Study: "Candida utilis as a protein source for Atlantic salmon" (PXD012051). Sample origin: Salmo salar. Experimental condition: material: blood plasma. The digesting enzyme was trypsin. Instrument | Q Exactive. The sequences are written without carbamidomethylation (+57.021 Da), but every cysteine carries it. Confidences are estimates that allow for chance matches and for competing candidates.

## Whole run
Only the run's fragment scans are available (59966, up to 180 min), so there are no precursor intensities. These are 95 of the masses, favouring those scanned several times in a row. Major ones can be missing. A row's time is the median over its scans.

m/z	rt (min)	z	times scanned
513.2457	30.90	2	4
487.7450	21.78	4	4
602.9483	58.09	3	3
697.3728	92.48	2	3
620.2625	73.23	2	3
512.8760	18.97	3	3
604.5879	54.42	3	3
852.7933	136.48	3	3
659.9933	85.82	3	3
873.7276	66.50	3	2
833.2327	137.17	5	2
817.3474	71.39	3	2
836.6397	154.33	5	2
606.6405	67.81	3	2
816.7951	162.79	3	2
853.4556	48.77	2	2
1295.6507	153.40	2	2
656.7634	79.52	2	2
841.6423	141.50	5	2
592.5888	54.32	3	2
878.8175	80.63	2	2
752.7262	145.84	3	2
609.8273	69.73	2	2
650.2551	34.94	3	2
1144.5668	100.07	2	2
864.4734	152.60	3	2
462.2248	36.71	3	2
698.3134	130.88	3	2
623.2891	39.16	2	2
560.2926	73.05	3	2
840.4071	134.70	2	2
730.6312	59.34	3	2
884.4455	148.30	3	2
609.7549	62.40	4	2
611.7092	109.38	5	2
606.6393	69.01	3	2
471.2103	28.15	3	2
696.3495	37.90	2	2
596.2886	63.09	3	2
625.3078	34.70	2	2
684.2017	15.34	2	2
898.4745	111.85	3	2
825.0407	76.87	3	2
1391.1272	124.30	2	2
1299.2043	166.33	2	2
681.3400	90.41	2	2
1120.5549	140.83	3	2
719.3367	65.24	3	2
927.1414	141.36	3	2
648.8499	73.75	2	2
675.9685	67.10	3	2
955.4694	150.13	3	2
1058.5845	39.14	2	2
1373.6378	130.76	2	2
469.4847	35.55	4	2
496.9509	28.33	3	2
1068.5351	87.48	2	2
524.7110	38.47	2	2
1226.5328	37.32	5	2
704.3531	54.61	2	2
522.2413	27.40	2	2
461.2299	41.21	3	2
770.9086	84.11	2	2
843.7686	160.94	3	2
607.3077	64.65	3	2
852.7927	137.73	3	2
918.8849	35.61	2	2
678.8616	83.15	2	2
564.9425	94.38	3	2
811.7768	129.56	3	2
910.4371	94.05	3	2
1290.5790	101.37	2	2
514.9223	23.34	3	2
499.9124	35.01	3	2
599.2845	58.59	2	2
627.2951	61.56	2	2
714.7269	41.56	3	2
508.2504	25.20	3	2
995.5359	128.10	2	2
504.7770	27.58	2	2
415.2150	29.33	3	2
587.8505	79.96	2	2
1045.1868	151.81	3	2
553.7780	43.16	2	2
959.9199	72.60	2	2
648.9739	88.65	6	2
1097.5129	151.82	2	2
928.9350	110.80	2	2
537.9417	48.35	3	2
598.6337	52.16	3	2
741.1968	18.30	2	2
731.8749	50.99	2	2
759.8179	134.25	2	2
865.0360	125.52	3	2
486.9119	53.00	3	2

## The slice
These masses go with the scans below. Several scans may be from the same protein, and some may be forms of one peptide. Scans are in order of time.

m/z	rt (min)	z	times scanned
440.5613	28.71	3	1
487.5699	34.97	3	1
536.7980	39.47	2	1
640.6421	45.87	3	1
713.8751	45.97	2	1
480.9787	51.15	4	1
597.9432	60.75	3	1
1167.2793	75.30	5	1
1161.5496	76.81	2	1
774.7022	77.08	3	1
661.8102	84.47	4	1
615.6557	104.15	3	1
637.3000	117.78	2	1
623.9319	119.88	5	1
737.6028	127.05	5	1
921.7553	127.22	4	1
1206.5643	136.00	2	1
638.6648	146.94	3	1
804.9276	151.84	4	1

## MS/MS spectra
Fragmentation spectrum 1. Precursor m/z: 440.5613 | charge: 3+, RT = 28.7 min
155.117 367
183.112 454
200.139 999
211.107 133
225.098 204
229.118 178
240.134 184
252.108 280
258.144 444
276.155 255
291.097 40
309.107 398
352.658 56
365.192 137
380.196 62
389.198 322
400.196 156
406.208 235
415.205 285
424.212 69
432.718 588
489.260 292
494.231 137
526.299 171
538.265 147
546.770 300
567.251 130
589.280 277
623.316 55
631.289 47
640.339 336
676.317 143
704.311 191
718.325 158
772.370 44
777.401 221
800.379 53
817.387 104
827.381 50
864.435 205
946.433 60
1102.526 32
Peptide: NLDLSHNHLEK
Reliability: 99%
From: Leucine-rich alpha-2-glycoprotein isoform X1 (LOC106571173, A0A1S3M888)
Peak identities:
155.117 367 none
183.112 454 none
200.139 999 a2
211.107 133 b2-NH3
225.098 204 internal SH
229.118 178 internal LD
240.134 184 none
252.108 280 internal HN
258.144 444 y2-H2O
276.155 255 y2
291.097 40 none
309.107 398 none
352.658 56 none
365.192 137 internal NHL
380.196 62 y6-H2O++
389.198 322 y6++
400.196 156 none
406.208 235 none
415.205 285 none
424.212 69 y7-NH3++
432.718 588 y7++
489.260 292 y8++
494.231 137 internal NHLE
526.299 171 y4
538.265 147 y9-NH3++
546.770 300 y9++
567.251 130 none
589.280 277 none
623.316 55 y5-NH3
631.289 47 none
640.339 336 y5
676.317 143 none
704.311 191 none
718.325 158 none
772.370 44 none
777.401 221 y6
800.379 53 none
817.387 104 none
827.381 50 none
864.435 205 y7
946.433 60 none
1102.526 32 none

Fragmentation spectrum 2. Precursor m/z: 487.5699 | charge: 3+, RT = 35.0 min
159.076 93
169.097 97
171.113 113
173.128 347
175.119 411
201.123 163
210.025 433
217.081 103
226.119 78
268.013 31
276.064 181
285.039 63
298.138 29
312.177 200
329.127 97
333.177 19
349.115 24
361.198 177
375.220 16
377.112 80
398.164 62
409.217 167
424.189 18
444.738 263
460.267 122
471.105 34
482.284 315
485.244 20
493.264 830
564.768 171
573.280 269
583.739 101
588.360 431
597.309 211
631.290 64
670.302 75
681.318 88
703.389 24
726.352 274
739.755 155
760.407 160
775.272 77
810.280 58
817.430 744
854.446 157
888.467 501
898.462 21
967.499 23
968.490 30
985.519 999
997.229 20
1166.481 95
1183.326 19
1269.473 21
Peptide: VTDCPAGGDKVWR
Reliability: 99%
From: Kininogen (LOC106584303, A0A1S3PBB7)
Peak identities:
159.076 93 none
169.097 97 internal PA
171.113 113 none
173.128 347 a2
175.119 411 y1
201.123 163 b2
210.025 433 none
217.081 103 internal TD
226.119 78 internal PAG
268.013 31 none
276.064 181 internal DC
285.039 63 none
298.138 29 b3-H2O
312.177 200 none
329.127 97 internal CPA
333.177 19 none
349.115 24 none
361.198 177 y2
375.220 16 none
377.112 80 internal TDC
398.164 62 internal PAGGD
409.217 167 y7++
424.189 18 none
444.738 263 y8++
460.267 122 y3
471.105 34 none
482.284 315 none
485.244 20 none
493.264 830 y9++
564.768 171 y10-NH3++
573.280 269 y10++
583.739 101 none
588.360 431 y4
597.309 211 none
631.290 64 none
670.302 75 none
681.318 88 y12++
703.389 24 y5
726.352 274 none
739.755 155 none
760.407 160 y6
775.272 77 none
810.280 58 none
817.430 744 y7
854.446 157 none
888.467 501 y8
898.462 21 none
967.499 23 none
968.490 30 y9-NH3
985.519 999 y9
997.229 20 none
1166.481 95 none
1183.326 19 none
1269.473 21 none

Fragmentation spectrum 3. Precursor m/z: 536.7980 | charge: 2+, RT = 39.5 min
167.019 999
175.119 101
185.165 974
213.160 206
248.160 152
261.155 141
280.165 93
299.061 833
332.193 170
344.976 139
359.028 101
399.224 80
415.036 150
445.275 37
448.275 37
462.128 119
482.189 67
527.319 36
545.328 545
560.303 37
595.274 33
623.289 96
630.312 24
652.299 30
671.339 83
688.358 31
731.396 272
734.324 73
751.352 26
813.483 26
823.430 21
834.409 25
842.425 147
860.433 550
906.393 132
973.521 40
Peptide: VIEGEPSITK
Reliability: 99%
From: Periostin isoform X1 (postna, A0ABM3CHZ7)
Peak identities:
167.019 999 none
175.119 101 none
185.165 974 a2
213.160 206 b2
248.160 152 y2
261.155 141 none
280.165 93 none
299.061 833 none
332.193 170 none
344.976 139 none
359.028 101 none
399.224 80 b4
415.036 150 none
445.275 37 none
448.275 37 y4
462.128 119 none
482.189 67 none
527.319 36 y5-H2O
545.328 545 y5
560.303 37 none
595.274 33 none
623.289 96 none
630.312 24 none
652.299 30 none
671.339 83 none
688.358 31 none
731.396 272 y7
734.324 73 none
751.352 26 none
813.483 26 none
823.430 21 none
834.409 25 none
842.425 147 y8-H2O
860.433 550 y8
906.393 132 none
973.521 40 y9

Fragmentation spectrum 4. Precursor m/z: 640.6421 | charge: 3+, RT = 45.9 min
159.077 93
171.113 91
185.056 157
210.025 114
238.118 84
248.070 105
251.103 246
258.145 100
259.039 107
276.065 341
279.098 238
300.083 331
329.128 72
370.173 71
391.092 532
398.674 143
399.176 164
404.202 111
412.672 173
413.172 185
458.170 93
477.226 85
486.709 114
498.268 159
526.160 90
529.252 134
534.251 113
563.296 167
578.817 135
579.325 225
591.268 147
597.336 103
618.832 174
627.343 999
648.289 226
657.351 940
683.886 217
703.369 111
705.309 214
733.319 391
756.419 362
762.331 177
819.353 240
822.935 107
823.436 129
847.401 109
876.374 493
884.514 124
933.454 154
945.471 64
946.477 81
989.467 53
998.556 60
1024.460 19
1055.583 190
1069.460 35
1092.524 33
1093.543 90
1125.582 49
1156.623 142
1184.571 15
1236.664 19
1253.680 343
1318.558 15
Peptide: DCDYLPTGNKVPRPCK
Reliability: 99%
From: Kininogen (LOC106584303, A0A1S3PBB7)
Peak identities:
159.077 93 internal TG
171.113 91 none
185.056 157 none
210.025 114 none
238.118 84 none
248.070 105 a2
251.103 246 internal DY-CO
258.145 100 none
259.039 107 none
276.065 341 b2
279.098 238 internal DY
300.083 331 none
329.128 72 none
370.173 71 internal PTGN
391.092 532 b3
398.674 143 none
399.176 164 none
404.202 111 none
412.672 173 none
413.172 185 none
458.170 93 none
477.226 85 none
486.709 114 none
498.268 159 internal PTGNK
526.160 90 none
529.252 134 none
534.251 113 none
563.296 167 none
578.817 135 y10++
579.325 225 none
591.268 147 none
597.336 103 internal PTGNKV
618.832 174 y11-NH3++
627.343 999 y11++
648.289 226 none
657.351 940 y5
683.886 217 y12++
703.369 111 none
705.309 214 none
733.319 391 none
756.419 362 y6
762.331 177 none
819.353 240 none
822.935 107 y14++
823.436 129 y14++ isotope
847.401 109 none
876.374 493 none
884.514 124 y7
933.454 154 none
945.471 64 none
946.477 81 none
989.467 53 none
998.556 60 y8
1024.460 19 none
1055.583 190 y9
1069.460 35 none
1092.524 33 none
1093.543 90 none
1125.582 49 none
1156.623 142 y10
1184.571 15 none
1236.664 19 y11-NH3
1253.680 343 y11
1318.558 15 none

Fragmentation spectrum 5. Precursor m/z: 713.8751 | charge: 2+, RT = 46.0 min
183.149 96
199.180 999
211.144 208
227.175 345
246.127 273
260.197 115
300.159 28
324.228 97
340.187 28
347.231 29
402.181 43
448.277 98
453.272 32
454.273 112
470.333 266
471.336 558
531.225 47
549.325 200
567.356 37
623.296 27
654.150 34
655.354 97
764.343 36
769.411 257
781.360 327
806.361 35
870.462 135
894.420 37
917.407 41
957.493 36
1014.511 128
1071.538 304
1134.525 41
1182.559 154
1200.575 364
Peptide: LIEGGSTGYTTVTK
Reliability: 99%
From: Periostin isoform X1 (postna, A0ABM3CHZ7)
Peak identities:
183.149 96 none
199.180 999 a2
211.144 208 none
227.175 345 b2
246.127 273 none
260.197 115 none
300.159 28 internal IEG
324.228 97 none
340.187 28 none
347.231 29 y3
402.181 43 none
448.277 98 y4
453.272 32 none
454.273 112 none
470.333 266 none
471.336 558 none
531.225 47 none
549.325 200 y5
567.356 37 none
623.296 27 none
654.150 34 none
655.354 97 none
764.343 36 none
769.411 257 y7
781.360 327 none
806.361 35 none
870.462 135 y8
894.420 37 none
917.407 41 none
957.493 36 y9
1014.511 128 y10
1071.538 304 y11
1134.525 41 none
1182.559 154 y12-H2O
1200.575 364 y12

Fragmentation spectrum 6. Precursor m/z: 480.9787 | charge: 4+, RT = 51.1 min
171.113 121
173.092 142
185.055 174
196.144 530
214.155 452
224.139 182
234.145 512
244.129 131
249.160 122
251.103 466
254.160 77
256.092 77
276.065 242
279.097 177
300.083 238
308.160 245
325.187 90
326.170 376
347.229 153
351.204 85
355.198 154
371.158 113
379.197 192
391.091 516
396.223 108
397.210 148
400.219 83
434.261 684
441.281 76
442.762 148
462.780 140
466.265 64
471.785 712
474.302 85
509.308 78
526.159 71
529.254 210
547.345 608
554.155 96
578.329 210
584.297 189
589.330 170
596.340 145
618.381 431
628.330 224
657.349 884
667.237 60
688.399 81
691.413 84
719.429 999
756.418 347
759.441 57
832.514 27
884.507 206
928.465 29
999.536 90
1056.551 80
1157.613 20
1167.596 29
Relative to scan 4, the neutral mass is about 0.98 Da heavier. Shared peaks include that scan's b2, b3, y5, y6 and y7. Moved by the same mass: that scan's y8 to 999.536, y9 to 1056.551, y10 to 1157.613.
Peptide: DCDYLPTGN[+0.9840]KVPRPCK
Reliability: 98%
From: Kininogen (LOC106584303, A0A1S3PBB7)
Peak identities:
171.113 121 none
173.092 142 none
185.055 174 none
196.144 530 none
214.155 452 none
224.139 182 none
234.145 512 none
244.129 131 none
249.160 122 none
251.103 466 none
254.160 77 none
256.092 77 none
276.065 242 b2
279.097 177 none
300.083 238 none
308.160 245 none
325.187 90 none
326.170 376 none
347.229 153 none
351.204 85 none
355.198 154 none
371.158 113 internal PTGN[+0.9840]
379.197 192 none
391.091 516 b3
396.223 108 none
397.210 148 none
400.219 83 internal GN[+0.9840]KV
434.261 684 none
441.281 76 none
442.762 148 y7++
462.780 140 none
466.265 64 none
471.785 712 none
474.302 85 none
509.308 78 none
526.159 71 a4
529.254 210 none
547.345 608 none
554.155 96 b4
578.329 210 none
584.297 189 none
589.330 170 none
596.340 145 none
618.381 431 none
628.330 224 none
657.349 884 y5
667.237 60 b5
688.399 81 none
691.413 84 none
719.429 999 none
756.418 347 y6
759.441 57 none
832.514 27 none
884.507 206 y7
928.465 29 none
999.536 90 y8
1056.551 80 y9
1157.613 20 y10
1167.596 29 none

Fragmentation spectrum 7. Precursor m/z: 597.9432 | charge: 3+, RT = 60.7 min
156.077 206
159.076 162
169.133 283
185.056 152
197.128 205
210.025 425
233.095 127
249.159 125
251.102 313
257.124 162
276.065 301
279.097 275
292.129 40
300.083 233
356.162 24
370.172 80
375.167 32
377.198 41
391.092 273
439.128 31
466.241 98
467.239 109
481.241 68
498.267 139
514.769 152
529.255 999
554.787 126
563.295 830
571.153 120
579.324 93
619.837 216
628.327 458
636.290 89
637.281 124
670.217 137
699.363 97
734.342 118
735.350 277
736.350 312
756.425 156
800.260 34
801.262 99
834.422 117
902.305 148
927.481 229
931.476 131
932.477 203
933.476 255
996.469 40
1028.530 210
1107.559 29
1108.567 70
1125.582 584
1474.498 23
Compared with scan 4, this peptide measures about 128.10 Da lighter. Recurring here: scan 4's b2 and b3. Moved by the same mass: scan 4's y5 to 529.255 (y4 here), y6 to 628.327 (y5 here), y7 to 756.425 (y6 here), y9 to 927.481 (y8 here), y10 to 1028.530 (y9 here).
Peptide: DCDYLPTGNKVPRPC
Reliability: 99%
From: Kininogen (LOC106584303, A0A1S3PBB7)
Peak identities:
156.077 206 none
159.076 162 internal TG
169.133 283 internal VP-CO
185.056 152 none
197.128 205 internal VP
210.025 425 none
233.095 127 none
249.159 125 none
251.102 313 internal DY-CO
257.124 162 none
276.065 301 b2
279.097 275 internal DY
292.129 40 none
300.083 233 none
356.162 24 none
370.172 80 internal PTGN
375.167 32 none
377.198 41 none
391.092 273 b3
439.128 31 internal CDY
466.241 98 none
467.239 109 none
481.241 68 none
498.267 139 internal PTGNK
514.769 152 y9++
529.255 999 y4
554.787 126 y10-NH3++
563.295 830 y10++
571.153 120 none
579.324 93 none
619.837 216 y11++
628.327 458 y5
636.290 89 none
637.281 124 none
670.217 137 none
699.363 97 none
734.342 118 none
735.350 277 none
736.350 312 none
756.425 156 y6
800.260 34 none
801.262 99 none
834.422 117 none
902.305 148 none
927.481 229 y8
931.476 131 none
932.477 203 none
933.476 255 none
996.469 40 none
1028.530 210 y9
1107.559 29 none
1108.567 70 none
1125.582 584 y10
1474.498 23 none

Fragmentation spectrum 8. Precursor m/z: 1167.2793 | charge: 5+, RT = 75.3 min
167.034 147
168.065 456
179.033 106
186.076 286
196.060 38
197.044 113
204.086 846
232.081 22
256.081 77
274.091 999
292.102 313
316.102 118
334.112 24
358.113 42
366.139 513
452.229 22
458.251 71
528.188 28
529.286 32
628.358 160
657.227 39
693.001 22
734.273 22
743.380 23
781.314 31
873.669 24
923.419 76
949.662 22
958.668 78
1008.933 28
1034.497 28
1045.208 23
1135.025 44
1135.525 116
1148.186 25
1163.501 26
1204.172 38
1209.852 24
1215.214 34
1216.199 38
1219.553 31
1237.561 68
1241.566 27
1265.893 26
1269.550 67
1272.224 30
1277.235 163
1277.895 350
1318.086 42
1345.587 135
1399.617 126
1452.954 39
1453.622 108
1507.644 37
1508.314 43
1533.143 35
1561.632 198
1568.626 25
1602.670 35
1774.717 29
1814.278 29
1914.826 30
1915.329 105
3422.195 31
Peptide: ADHKELNDECHPDPDVELAHCN[+2204.7724]STVDVAPWR picked at isotope +1
Reliability: 90%
From: Kininogen (LOC106584303, A0A1S3PBB7)
Peak identities:
167.034 147 none
168.065 456 ox HexNAc-2H2O
179.033 106 none
186.076 286 ox HexNAc-H2O
196.060 38 none
197.044 113 none
204.086 846 ox HexNAc
232.081 22 none
256.081 77 none
274.091 999 ox NeuAc-H2O
292.102 313 ox NeuAc
316.102 118 none
334.112 24 none
358.113 42 none
366.139 513 ox HexHexNAc
452.229 22 b4
458.251 71 y3
528.188 28 ox Hex2HexNAc
529.286 32 y4
628.358 160 y5
657.227 39 ox HexHexNAcNeuAc
693.001 22 none
734.273 22 none
743.380 23 y6
781.314 31 b13++
873.669 24 none
923.419 76 b8
949.662 22 none
958.668 78 none
1008.933 28 Y2++++
1034.497 28 none
1045.208 23 none
1135.025 44 none
1135.525 116 none
1148.186 25 none
1163.501 26 none
1204.172 38 none
1209.852 24 none
1215.214 34 none
1216.199 38 none
1219.553 31 none
1237.561 68 none
1241.566 27 none
1265.893 26 none
1269.550 67 none
1272.224 30 none
1277.235 163 Y1+++
1277.895 350 none
1318.086 42 none
1345.587 135 none
1399.617 126 none
1452.954 39 Y4+++
1453.622 108 none
1507.644 37 none
1508.314 43 none
1533.143 35 none
1561.632 198 b13
1568.626 25 none
1602.670 35 none
1774.717 29 none
1814.278 29 none
1914.826 30 none
1915.329 105 Y1++
3422.195 31 none

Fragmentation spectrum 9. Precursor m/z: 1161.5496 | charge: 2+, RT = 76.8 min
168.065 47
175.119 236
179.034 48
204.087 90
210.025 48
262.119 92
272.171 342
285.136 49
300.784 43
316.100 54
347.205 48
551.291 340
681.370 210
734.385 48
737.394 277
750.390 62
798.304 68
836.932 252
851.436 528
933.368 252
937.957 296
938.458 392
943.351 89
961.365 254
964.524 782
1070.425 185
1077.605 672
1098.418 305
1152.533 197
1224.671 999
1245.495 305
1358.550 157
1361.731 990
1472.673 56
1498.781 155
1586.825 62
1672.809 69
Peptide: FNADSDSSHHFILNSVGFATR
Reliability: 99%
From: Kininogen (LOC106584303, A0A1S3PBB7)
Peak identities:
168.065 47 none
175.119 236 y1
179.034 48 none
204.087 90 none
210.025 48 none
262.119 92 b2
272.171 342 none
285.136 49 internal HF
300.784 43 none
316.100 54 none
347.205 48 y3
551.291 340 y5
681.370 210 y12++
734.385 48 none
737.394 277 y7
750.390 62 none
798.304 68 none
836.932 252 y15++
851.436 528 y8
933.368 252 a9
937.957 296 y17++
938.458 392 y17++ isotope
943.351 89 b9-H2O
961.365 254 b9
964.524 782 y9
1070.425 185 a10
1077.605 672 y10
1098.418 305 b10
1152.533 197 parent-H2O++
1224.671 999 y11
1245.495 305 b11
1358.550 157 none
1361.731 990 y12
1472.673 56 none
1498.781 155 y13
1586.825 62 none
1672.809 69 none

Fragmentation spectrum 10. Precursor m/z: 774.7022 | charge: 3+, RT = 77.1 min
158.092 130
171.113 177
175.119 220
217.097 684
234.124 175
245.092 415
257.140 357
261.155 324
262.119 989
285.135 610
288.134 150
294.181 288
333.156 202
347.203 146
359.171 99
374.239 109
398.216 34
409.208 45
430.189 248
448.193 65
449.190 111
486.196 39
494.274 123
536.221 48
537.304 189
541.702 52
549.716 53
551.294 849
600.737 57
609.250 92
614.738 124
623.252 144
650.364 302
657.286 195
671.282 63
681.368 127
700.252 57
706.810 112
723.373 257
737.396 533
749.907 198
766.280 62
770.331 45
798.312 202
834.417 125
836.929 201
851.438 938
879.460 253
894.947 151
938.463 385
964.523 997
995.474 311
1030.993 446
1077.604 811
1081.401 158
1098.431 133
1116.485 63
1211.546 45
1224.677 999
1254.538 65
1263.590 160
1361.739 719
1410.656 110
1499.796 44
Same neutral mass as scan 9, in a different charge state and at about the same time. Shared peaks include that scan's y7, y8, y9, y10, y11, y12, y12++ and y15++.
Peptide: FNADSDSSHHFILNSVGFATR
Reliability: 99%
From: Kininogen (LOC106584303, A0A1S3PBB7)
Peak identities:
158.092 130 y1-NH3
171.113 177 none
175.119 220 y1
217.097 684 none
234.124 175 a2
245.092 415 b2-NH3
257.140 357 none
261.155 324 none
262.119 989 b2
285.135 610 none
288.134 150 none
294.181 288 none
333.156 202 b3
347.203 146 y3
359.171 99 none
374.239 109 none
398.216 34 internal HFI
409.208 45 none
430.189 248 none
448.193 65 none
449.190 111 internal SSHH
486.196 39 none
494.274 123 y4
536.221 48 none
537.304 189 none
541.702 52 none
549.716 53 b10++
551.294 849 y5
600.737 57 none
609.250 92 none
614.738 124 b11-NH3++
623.252 144 b11++
650.364 302 y6
657.286 195 none
671.282 63 b12-NH3++
681.368 127 y12++
700.252 57 none
706.810 112 none
723.373 257 none
737.396 533 y7
749.907 198 y13++
766.280 62 none
770.331 45 none
798.312 202 none
834.417 125 y8-NH3
836.929 201 y15++
851.438 938 y8
879.460 253 none
894.947 151 none
938.463 385 none
964.523 997 y9
995.474 311 y18++
1030.993 446 y19++
1077.604 811 y10
1081.401 158 b10-NH3
1098.431 133 b10
1116.485 63 none
1211.546 45 none
1224.677 999 y11
1254.538 65 none
1263.590 160 none
1361.739 719 y12
1410.656 110 none
1499.796 44 none
Probable second peptide in the scan: HFYASEGFTVDFK, charge 2, m/z 774.36; its peaks: 285.135 b2, 294.181 y2, 409.208 y3, 1254.538 b11, 1263.590 y11, 1410.656 y12

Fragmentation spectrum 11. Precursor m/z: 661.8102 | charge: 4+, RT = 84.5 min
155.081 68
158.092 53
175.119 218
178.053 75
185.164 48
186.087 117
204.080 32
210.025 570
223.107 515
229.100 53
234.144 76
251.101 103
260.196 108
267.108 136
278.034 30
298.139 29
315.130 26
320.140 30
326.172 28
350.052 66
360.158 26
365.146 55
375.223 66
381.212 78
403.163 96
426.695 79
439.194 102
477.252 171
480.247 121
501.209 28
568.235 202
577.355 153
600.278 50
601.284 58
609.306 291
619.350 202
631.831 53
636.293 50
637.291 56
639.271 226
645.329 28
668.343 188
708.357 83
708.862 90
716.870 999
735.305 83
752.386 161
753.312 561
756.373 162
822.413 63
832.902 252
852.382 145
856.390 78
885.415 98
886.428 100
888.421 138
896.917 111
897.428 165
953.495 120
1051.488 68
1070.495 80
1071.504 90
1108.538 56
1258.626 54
Peptide: HETAEANVECAPGPLDNFDVFRR
Reliability: 99%
From: Kininogen (LOC106584303, A0A1S3PBB7)
Peak identities:
155.081 68 internal PG
158.092 53 y1-NH3
175.119 218 y1
178.053 75 none
185.164 48 none
186.087 117 internal AN
204.080 32 none
210.025 570 none
223.107 515 none
229.100 53 none
234.144 76 none
251.101 103 none
260.196 108 none
267.108 136 b2
278.034 30 none
298.139 29 none
315.130 26 internal EAN
320.140 30 b6++
326.172 28 internal PLD
350.052 66 none
360.158 26 none
365.146 55 none
375.223 66 none
381.212 78 none
403.163 96 none
426.695 79 b8++
439.194 102 b4
477.252 171 y7++
480.247 121 internal PGPLD
501.209 28 none
568.235 202 b5
577.355 153 y4
600.278 50 none
601.284 58 none
609.306 291 none
619.350 202 none
631.831 53 none
636.293 50 none
637.291 56 none
639.271 226 b6
645.329 28 none
668.343 188 y11++
708.357 83 y12-NH3++
708.862 90 y12-NH3++ isotope
716.870 999 y12++
735.305 83 b7-H2O
752.386 161 y13++
753.312 561 b7
756.373 162 none
822.413 63 none
832.902 252 none
852.382 145 b8
856.390 78 none
885.415 98 none
886.428 100 none
888.421 138 none
896.917 111 y15++
897.428 165 none
953.495 120 y7
1051.488 68 y8-NH3
1070.495 80 none
1071.504 90 none
1108.538 56 none
1258.626 54 none

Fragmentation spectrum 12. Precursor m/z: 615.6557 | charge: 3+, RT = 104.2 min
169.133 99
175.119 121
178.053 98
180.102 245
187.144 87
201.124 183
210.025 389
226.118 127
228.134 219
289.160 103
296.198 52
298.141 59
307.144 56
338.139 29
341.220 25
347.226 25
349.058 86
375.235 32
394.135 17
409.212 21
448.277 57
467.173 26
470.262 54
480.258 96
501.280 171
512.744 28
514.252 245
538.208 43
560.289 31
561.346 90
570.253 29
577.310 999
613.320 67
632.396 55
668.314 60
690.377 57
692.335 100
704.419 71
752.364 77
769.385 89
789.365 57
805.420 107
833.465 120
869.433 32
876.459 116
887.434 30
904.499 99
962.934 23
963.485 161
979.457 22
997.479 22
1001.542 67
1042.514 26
Peptide: LNLEGNQLSALDPSAFR
Reliability: 99%
From: Leucine-rich alpha-2-glycoprotein isoform X1 (LOC106571173, A0A1S3M888)
Peak identities:
169.133 99 none
175.119 121 y1
178.053 98 none
180.102 245 none
187.144 87 none
201.124 183 internal LS
210.025 389 none
226.118 127 none
228.134 219 b2
289.160 103 y5++
296.198 52 none
298.141 59 none
307.144 56 none
338.139 29 none
341.220 25 b3
347.226 25 none
349.058 86 none
375.235 32 none
394.135 17 none
409.212 21 none
448.277 57 none
467.173 26 none
470.262 54 b4
480.258 96 y4
501.280 171 none
512.744 28 none
514.252 245 none
538.208 43 none
560.289 31 y5-NH3
561.346 90 none
570.253 29 none
577.310 999 y5
613.320 67 none
632.396 55 none
668.314 60 none
690.377 57 none
692.335 100 y6
704.419 71 none
752.364 77 b7-NH3
769.385 89 b7
789.365 57 none
805.420 107 y7
833.465 120 none
869.433 32 none
876.459 116 y8
887.434 30 none
904.499 99 none
962.934 23 none
963.485 161 y9
979.457 22 none
997.479 22 none
1001.542 67 none
1042.514 26 none

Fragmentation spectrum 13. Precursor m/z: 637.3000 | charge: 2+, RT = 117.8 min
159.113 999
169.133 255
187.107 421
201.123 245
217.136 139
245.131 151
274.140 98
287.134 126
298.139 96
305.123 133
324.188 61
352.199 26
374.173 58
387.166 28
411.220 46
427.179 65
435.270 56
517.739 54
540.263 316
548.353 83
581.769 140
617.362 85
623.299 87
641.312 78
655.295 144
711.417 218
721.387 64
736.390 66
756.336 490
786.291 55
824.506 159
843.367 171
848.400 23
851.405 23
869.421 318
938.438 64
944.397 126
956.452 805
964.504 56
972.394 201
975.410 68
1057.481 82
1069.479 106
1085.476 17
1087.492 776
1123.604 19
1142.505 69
Peptide: SVMSLTDSELGL plus a sodium ion in place of a proton (+21.982 Da), site not determined
Reliability: 90%
From: Leucine-rich alpha-2-glycoprotein isoform X1 (LOC106571173, A0A1S3M888)
Peak identities:
159.113 999 a2
169.133 255 none
187.107 421 b2
201.123 245 internal SL
217.136 139 none
245.131 151 none
274.140 98 none
287.134 126 none
298.139 96 none
305.123 133 none
324.188 61 none
352.199 26 none
374.173 58 none
387.166 28 b4-H2O
411.220 46 none
427.179 65 none
435.270 56 none
517.739 54 none
540.263 316 none
548.353 83 none
581.769 140 none
617.362 85 none
623.299 87 none
641.312 78 none
655.295 144 y6
711.417 218 none
721.387 64 none
736.390 66 none
756.336 490 none
786.291 55 none
824.506 159 none
843.367 171 none
848.400 23 none
851.405 23 y8-H2O
869.421 318 y8
938.438 64 y9-H2O
944.397 126 a9
956.452 805 y9
964.504 56 none
972.394 201 b9
975.410 68 none
1057.481 82 a10
1069.479 106 y10-H2O
1085.476 17 b10
1087.492 776 y10
1123.604 19 none
1142.505 69 b11

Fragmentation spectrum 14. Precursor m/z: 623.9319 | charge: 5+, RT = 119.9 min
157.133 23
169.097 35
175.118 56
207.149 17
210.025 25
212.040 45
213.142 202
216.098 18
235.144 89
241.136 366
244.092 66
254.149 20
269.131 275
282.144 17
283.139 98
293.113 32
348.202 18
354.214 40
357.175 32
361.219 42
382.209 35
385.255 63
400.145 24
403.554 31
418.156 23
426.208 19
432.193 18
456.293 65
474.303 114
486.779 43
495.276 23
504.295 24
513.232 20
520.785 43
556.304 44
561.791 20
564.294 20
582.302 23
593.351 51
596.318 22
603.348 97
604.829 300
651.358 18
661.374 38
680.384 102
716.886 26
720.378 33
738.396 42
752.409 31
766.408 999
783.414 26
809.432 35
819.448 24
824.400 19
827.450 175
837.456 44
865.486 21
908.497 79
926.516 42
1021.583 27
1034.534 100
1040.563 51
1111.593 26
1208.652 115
Peptide: GVPHLFSVALSDNTLDQLPANVFSHAPLR
Reliability: 99%
From: Leucine-rich alpha-2-glycoprotein isoform X1 (LOC106571173, A0A1S3M888)
Peak identities:
157.133 23 none
169.097 35 none
175.118 56 y1
207.149 17 none
210.025 25 none
212.040 45 none
213.142 202 none
216.098 18 none
235.144 89 none
241.136 366 none
244.092 66 none
254.149 20 b3
269.131 275 none
282.144 17 none
283.139 98 internal PAN
293.113 32 none
348.202 18 internal PHL
354.214 40 none
357.175 32 internal LDQ
361.219 42 none
382.209 35 internal PANV
385.255 63 y3
400.145 24 none
403.554 31 y11+++
418.156 23 internal SDNT
426.208 19 none
432.193 18 none
456.293 65 y4
474.303 114 none
486.779 43 none
495.276 23 none
504.295 24 b5
513.232 20 none
520.785 43 y9++
556.304 44 y10++
561.791 20 none
564.294 20 none
582.302 23 internal PHLFS
593.351 51 y5
596.318 22 y11-NH3++
603.348 97 none
604.829 300 y11++
651.358 18 b6
661.374 38 y12++
680.384 102 y6
716.886 26 y13-NH3++
720.378 33 b7-H2O
738.396 42 b7
752.409 31 none
766.408 999 none
783.414 26 none
809.432 35 none
819.448 24 b8-H2O
824.400 19 none
827.450 175 y7
837.456 44 b8
865.486 21 none
908.497 79 b9
926.516 42 y8
1021.583 27 b10
1034.534 100 none
1040.563 51 y9
1111.593 26 y10
1208.652 115 y11

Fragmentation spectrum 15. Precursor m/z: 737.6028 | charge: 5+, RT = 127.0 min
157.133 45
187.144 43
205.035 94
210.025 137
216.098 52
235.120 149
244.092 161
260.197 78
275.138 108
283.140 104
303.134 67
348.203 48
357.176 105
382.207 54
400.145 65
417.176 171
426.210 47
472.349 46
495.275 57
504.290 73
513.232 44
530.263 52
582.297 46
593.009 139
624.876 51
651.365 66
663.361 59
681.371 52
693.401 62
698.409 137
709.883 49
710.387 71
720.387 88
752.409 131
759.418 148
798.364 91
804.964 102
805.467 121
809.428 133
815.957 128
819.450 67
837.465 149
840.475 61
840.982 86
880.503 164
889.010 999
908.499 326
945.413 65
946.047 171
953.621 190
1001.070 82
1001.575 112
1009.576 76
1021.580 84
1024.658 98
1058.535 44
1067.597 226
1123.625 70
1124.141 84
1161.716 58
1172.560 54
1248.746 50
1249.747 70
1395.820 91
Relative to scan 14, this peptide measures about 568.35 Da heavier. The peaks in common include that scan's b5, b6, b8, b9 and b10. Shifted by that mass: scan 14's y3 to 953.621 (y8 here), y4 to 1024.658 (y9 here), y5 to 1161.716 (y10 here), y6 to 1248.746 (y11 here), y7 to 1395.820 (y12 here).
Peptide: GVPHLFSVALSDNTLDQLPANVFSHAPLRDLVLK
Reliability: 99%
From: Leucine-rich alpha-2-glycoprotein isoform X1 (LOC106571173, A0A1S3M888)
Peak identities:
157.133 45 none
187.144 43 none
205.035 94 none
210.025 137 none
216.098 52 internal NT
235.120 149 internal PH
244.092 161 internal DQ
260.197 78 y2
275.138 108 none
283.140 104 internal PAN
303.134 67 none
348.203 48 internal PHL
357.176 105 internal LDQ
382.207 54 internal PANV
400.145 65 none
417.176 171 none
426.210 47 none
472.349 46 y4
495.275 57 internal PHLF
504.290 73 b5
513.232 44 none
530.263 52 none
582.297 46 none
593.009 139 y16+++
624.876 51 y11++
651.365 66 b6
663.361 59 none
681.371 52 internal PHLFSV
693.401 62 none
698.409 137 y12++
709.883 49 none
710.387 71 none
720.387 88 b7-H2O
752.409 131 none
759.418 148 none
798.364 91 none
804.964 102 y14++
805.467 121 y14++ isotope
809.428 133 none
815.957 128 none
819.450 67 b8-H2O
837.465 149 b8
840.475 61 y15++
840.982 86 y15++ isotope
880.503 164 y16-NH3++
889.010 999 y16++
908.499 326 b9
945.413 65 none
946.047 171 none
953.621 190 y8
1001.070 82 y18-NH3++
1001.575 112 y18-NH3++ isotope
1009.576 76 y18++
1021.580 84 b10
1024.658 98 y9
1058.535 44 none
1067.597 226 none
1123.625 70 y20++
1124.141 84 none
1161.716 58 y10
1172.560 54 none
1248.746 50 y11
1249.747 70 y11 isotope
1395.820 91 y12

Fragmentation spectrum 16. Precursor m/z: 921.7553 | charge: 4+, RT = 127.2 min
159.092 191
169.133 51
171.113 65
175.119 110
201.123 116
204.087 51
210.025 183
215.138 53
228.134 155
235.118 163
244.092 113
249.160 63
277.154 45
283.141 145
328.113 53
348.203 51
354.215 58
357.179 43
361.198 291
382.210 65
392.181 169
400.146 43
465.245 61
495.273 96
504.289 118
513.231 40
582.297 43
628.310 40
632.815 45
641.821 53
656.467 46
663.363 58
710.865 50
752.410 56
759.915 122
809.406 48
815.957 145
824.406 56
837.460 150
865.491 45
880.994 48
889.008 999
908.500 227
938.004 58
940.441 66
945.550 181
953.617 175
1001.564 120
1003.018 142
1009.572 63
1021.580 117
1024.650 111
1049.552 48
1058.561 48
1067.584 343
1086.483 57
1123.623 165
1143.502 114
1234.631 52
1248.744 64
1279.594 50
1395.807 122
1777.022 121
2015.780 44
Same neutral mass as scan 15, at another charge and at about the same time. Recurring here: scan 15's b10, y8, y9, y11, y12, y16++, y18++ and y20++.
Peptide: GVPHLFSVALSDNTLDQLPANVFSHAPLRDLVLK
Reliability: 90%
From: Leucine-rich alpha-2-glycoprotein isoform X1 (LOC106571173, A0A1S3M888)
Peak identities:
159.092 191 none
169.133 51 none
171.113 65 internal VA
175.119 110 none
201.123 116 internal LS
204.087 51 none
210.025 183 none
215.138 53 internal TL
228.134 155 none
235.118 163 internal PH
244.092 113 internal DQ
249.160 63 none
277.154 45 none
283.141 145 internal PAN
328.113 53 none
348.203 51 internal PHL
354.215 58 none
357.179 43 internal LDQ
361.198 291 none
382.210 65 internal PANV
392.181 169 none
400.146 43 none
465.245 61 none
495.273 96 internal PHLF
504.289 118 b5
513.231 40 none
582.297 43 none
628.310 40 none
632.815 45 none
641.821 53 none
656.467 46 none
663.363 58 none
710.865 50 b14-H2O++
752.410 56 none
759.915 122 none
809.406 48 none
815.957 145 none
824.406 56 none
837.460 150 b8
865.491 45 none
880.994 48 none
889.008 999 y16++
908.500 227 b9
938.004 58 none
940.441 66 none
945.550 181 y17++
953.617 175 y8
1001.564 120 none
1003.018 142 b19++
1009.572 63 y18++
1021.580 117 b10
1024.650 111 y9
1049.552 48 none
1058.561 48 y19-NH3++
1067.584 343 none
1086.483 57 none
1123.623 165 y20++
1143.502 114 none
1234.631 52 none
1248.744 64 y11
1279.594 50 none
1395.807 122 y12
1777.022 121 y16
2015.780 44 none

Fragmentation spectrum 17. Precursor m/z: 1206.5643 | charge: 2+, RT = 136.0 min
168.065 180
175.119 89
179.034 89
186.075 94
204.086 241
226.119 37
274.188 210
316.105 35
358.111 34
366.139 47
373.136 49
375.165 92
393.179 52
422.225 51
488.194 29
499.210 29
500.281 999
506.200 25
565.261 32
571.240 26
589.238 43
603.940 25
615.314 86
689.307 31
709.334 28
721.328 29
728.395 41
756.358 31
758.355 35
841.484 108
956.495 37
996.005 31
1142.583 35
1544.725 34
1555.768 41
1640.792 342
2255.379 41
Peptide: GSFTMFTPSNEAWDLLDPEVR
Reliability: 99%
From: Periostin isoform X1 (postna, A0ABM3CHZ7)
Peak identities:
168.065 180 none
175.119 89 y1
179.034 89 none
186.075 94 none
204.086 241 none
226.119 37 none
274.188 210 y2
316.105 35 none
358.111 34 none
366.139 47 none
373.136 49 none
375.165 92 b4-H2O
393.179 52 b4
422.225 51 none
488.194 29 none
499.210 29 none
500.281 999 y4
506.200 25 b5-H2O
565.261 32 none
571.240 26 none
589.238 43 none
603.940 25 none
615.314 86 y5
689.307 31 none
709.334 28 none
721.328 29 none
728.395 41 y6
756.358 31 none
758.355 35 none
841.484 108 y7
956.495 37 y8
996.005 31 none
1142.583 35 y9
1544.725 34 none
1555.768 41 none
1640.792 342 y14
2255.379 41 none

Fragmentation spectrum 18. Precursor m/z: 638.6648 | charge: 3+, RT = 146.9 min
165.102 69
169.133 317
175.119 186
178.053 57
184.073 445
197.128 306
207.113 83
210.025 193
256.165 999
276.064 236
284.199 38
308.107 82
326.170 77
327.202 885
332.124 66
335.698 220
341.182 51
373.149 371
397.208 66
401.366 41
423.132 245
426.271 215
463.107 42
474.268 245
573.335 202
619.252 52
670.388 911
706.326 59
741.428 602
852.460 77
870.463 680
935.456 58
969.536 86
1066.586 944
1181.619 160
Peptide: [+43.0058]-VLAVFCDPVEAPVVAER
Reliability: 85%
From: Kininogen (LOC106584303, A0A1S3PBB7)
Peak identities:
165.102 69 none
169.133 317 internal PV-CO
175.119 186 y1
178.053 57 none
184.073 445 none
197.128 306 internal PV
207.113 83 none
210.025 193 none
256.165 999 b2
276.064 236 internal CD
284.199 38 internal LAV
308.107 82 internal FC
326.170 77 internal PVE
327.202 885 b3
332.124 66 none
335.698 220 y6++
341.182 51 none
373.149 371 none
397.208 66 internal PVEA
401.366 41 none
423.132 245 internal FCD
426.271 215 b4
463.107 42 none
474.268 245 y4
573.335 202 b5
619.252 52 none
670.388 911 y6
706.326 59 none
741.428 602 y7
852.460 77 y8-H2O
870.463 680 y8
935.456 58 none
969.536 86 y9
1066.586 944 y10
1181.619 160 y11

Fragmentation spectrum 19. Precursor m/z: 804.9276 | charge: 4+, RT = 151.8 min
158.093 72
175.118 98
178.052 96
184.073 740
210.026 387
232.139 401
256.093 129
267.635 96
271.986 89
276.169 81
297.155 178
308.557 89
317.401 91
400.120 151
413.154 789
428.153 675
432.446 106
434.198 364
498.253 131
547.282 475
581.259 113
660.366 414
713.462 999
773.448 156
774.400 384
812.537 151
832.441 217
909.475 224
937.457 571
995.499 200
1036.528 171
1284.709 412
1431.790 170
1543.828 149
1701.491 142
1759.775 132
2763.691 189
Peptide: EGSNGALHLMSSLIKPAQTTLYELLISDGR picked at isotope +2
Reliability: 55%
Competing matches: EGSN[+0.9840]GALHLMSSLIKPAQTTLYELLISDGR picked at isotope +1 - 5%
A deamidated peptide is hard to tell from a heavier isotope of the unmodified one.
From: Periostin isoform X1 (postna, A0ABM3CHZ7), if the peptide is right
Peak identities, taking the likeliest candidate:
158.093 72 y1-NH3
175.118 98 y1
178.052 96 none
184.073 740 none
210.026 387 none
232.139 401 y2
256.093 129 b3-H2O
267.635 96 none
271.986 89 none
276.169 81 none
297.155 178 internal PAQ
308.557 89 none
317.401 91 none
400.120 151 none
413.154 789 none
428.153 675 none
432.446 106 none
434.198 364 y4
498.253 131 none
547.282 475 y5
581.259 113 none
660.366 414 y6
713.462 999 none
773.448 156 y7
774.400 384 none
812.537 151 none
832.441 217 none
909.475 224 none
937.457 571 none
995.499 200 none
1036.528 171 none
1284.709 412 none
1431.790 170 none
1543.828 149 none
1701.491 142 none
1759.775 132 none
2763.691 189 none

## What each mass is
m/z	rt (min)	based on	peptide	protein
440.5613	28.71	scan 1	NLDLSHNHLEK	Leucine-rich alpha-2-glycoprotein isoform X1 (A0A1S3M888)
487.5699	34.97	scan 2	VTDCPAGGDKVWR	LOC106584303
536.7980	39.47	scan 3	VIEGEPSITK	postna
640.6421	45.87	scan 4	DCDYLPTGNKVPRPCK	LOC106584303
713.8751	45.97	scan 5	LIEGGSTGYTTVTK	postna
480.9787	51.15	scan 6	DCDYLPTGN[+0.9840]KVPRPCK	LOC106584303
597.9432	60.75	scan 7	DCDYLPTGNKVPRPC	LOC106584303
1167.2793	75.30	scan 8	ADHKELNDECHPDPDVELAHCN[+2204.7724]STVDVAPWR picked at isotope +1	LOC106584303
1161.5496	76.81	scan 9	FNADSDSSHHFILNSVGFATR	LOC106584303
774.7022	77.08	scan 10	FNADSDSSHHFILNSVGFATR	LOC106584303
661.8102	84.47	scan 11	HETAEANVECAPGPLDNFDVFRR	LOC106584303
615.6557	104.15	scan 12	LNLEGNQLSALDPSAFR	Leucine-rich alpha-2-glycoprotein isoform X1 (A0A1S3M888)
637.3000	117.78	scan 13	SVMSLTDSELGL plus a sodium ion in place of a proton (+21.982 Da), site not determined	Leucine-rich alpha-2-glycoprotein isoform X1 (A0A1S3M888)
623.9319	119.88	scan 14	GVPHLFSVALSDNTLDQLPANVFSHAPLR	Leucine-rich alpha-2-glycoprotein isoform X1 (A0A1S3M888)
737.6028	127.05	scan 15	GVPHLFSVALSDNTLDQLPANVFSHAPLRDLVLK	Leucine-rich alpha-2-glycoprotein isoform X1 (A0A1S3M888)
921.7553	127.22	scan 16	GVPHLFSVALSDNTLDQLPANVFSHAPLRDLVLK	Leucine-rich alpha-2-glycoprotein isoform X1 (A0A1S3M888)
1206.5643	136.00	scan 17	GSFTMFTPSNEAWDLLDPEVR	postna
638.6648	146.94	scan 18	[+43.0058]-VLAVFCDPVEAPVVAER	LOC106584303
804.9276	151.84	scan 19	EGSNGALHLMSSLIKPAQTTLYELLISDGR picked at isotope +2 (uncertain)	postna, if the peptide is right

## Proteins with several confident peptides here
- Scans 1, 12, 13, 14, 15 and 16: 5 peptides of Leucine-rich alpha-2-glycoprotein isoform X1 (LOC106571173, A0A1S3M888). These scans cover residues 146-179, 223-233, 248-264 and 370-381 of its 381 residues.
- Scans 2, 4, 6, 7, 8, 9, 10, 11 and 18: 7 peptides of Kininogen (LOC106584303, A0A1S3PBB7). These scans cover residues 88-116, 128-144, 172-192 and 214-267 of its 375 residues.
- Scans 3, 5 and 17: 3 peptides of Periostin isoform X1 (postna, A0ABM3CHZ7). These scans cover residues 130-150, 770-779 and 831-844 of its 945 residues. Scan 19 may belong here too.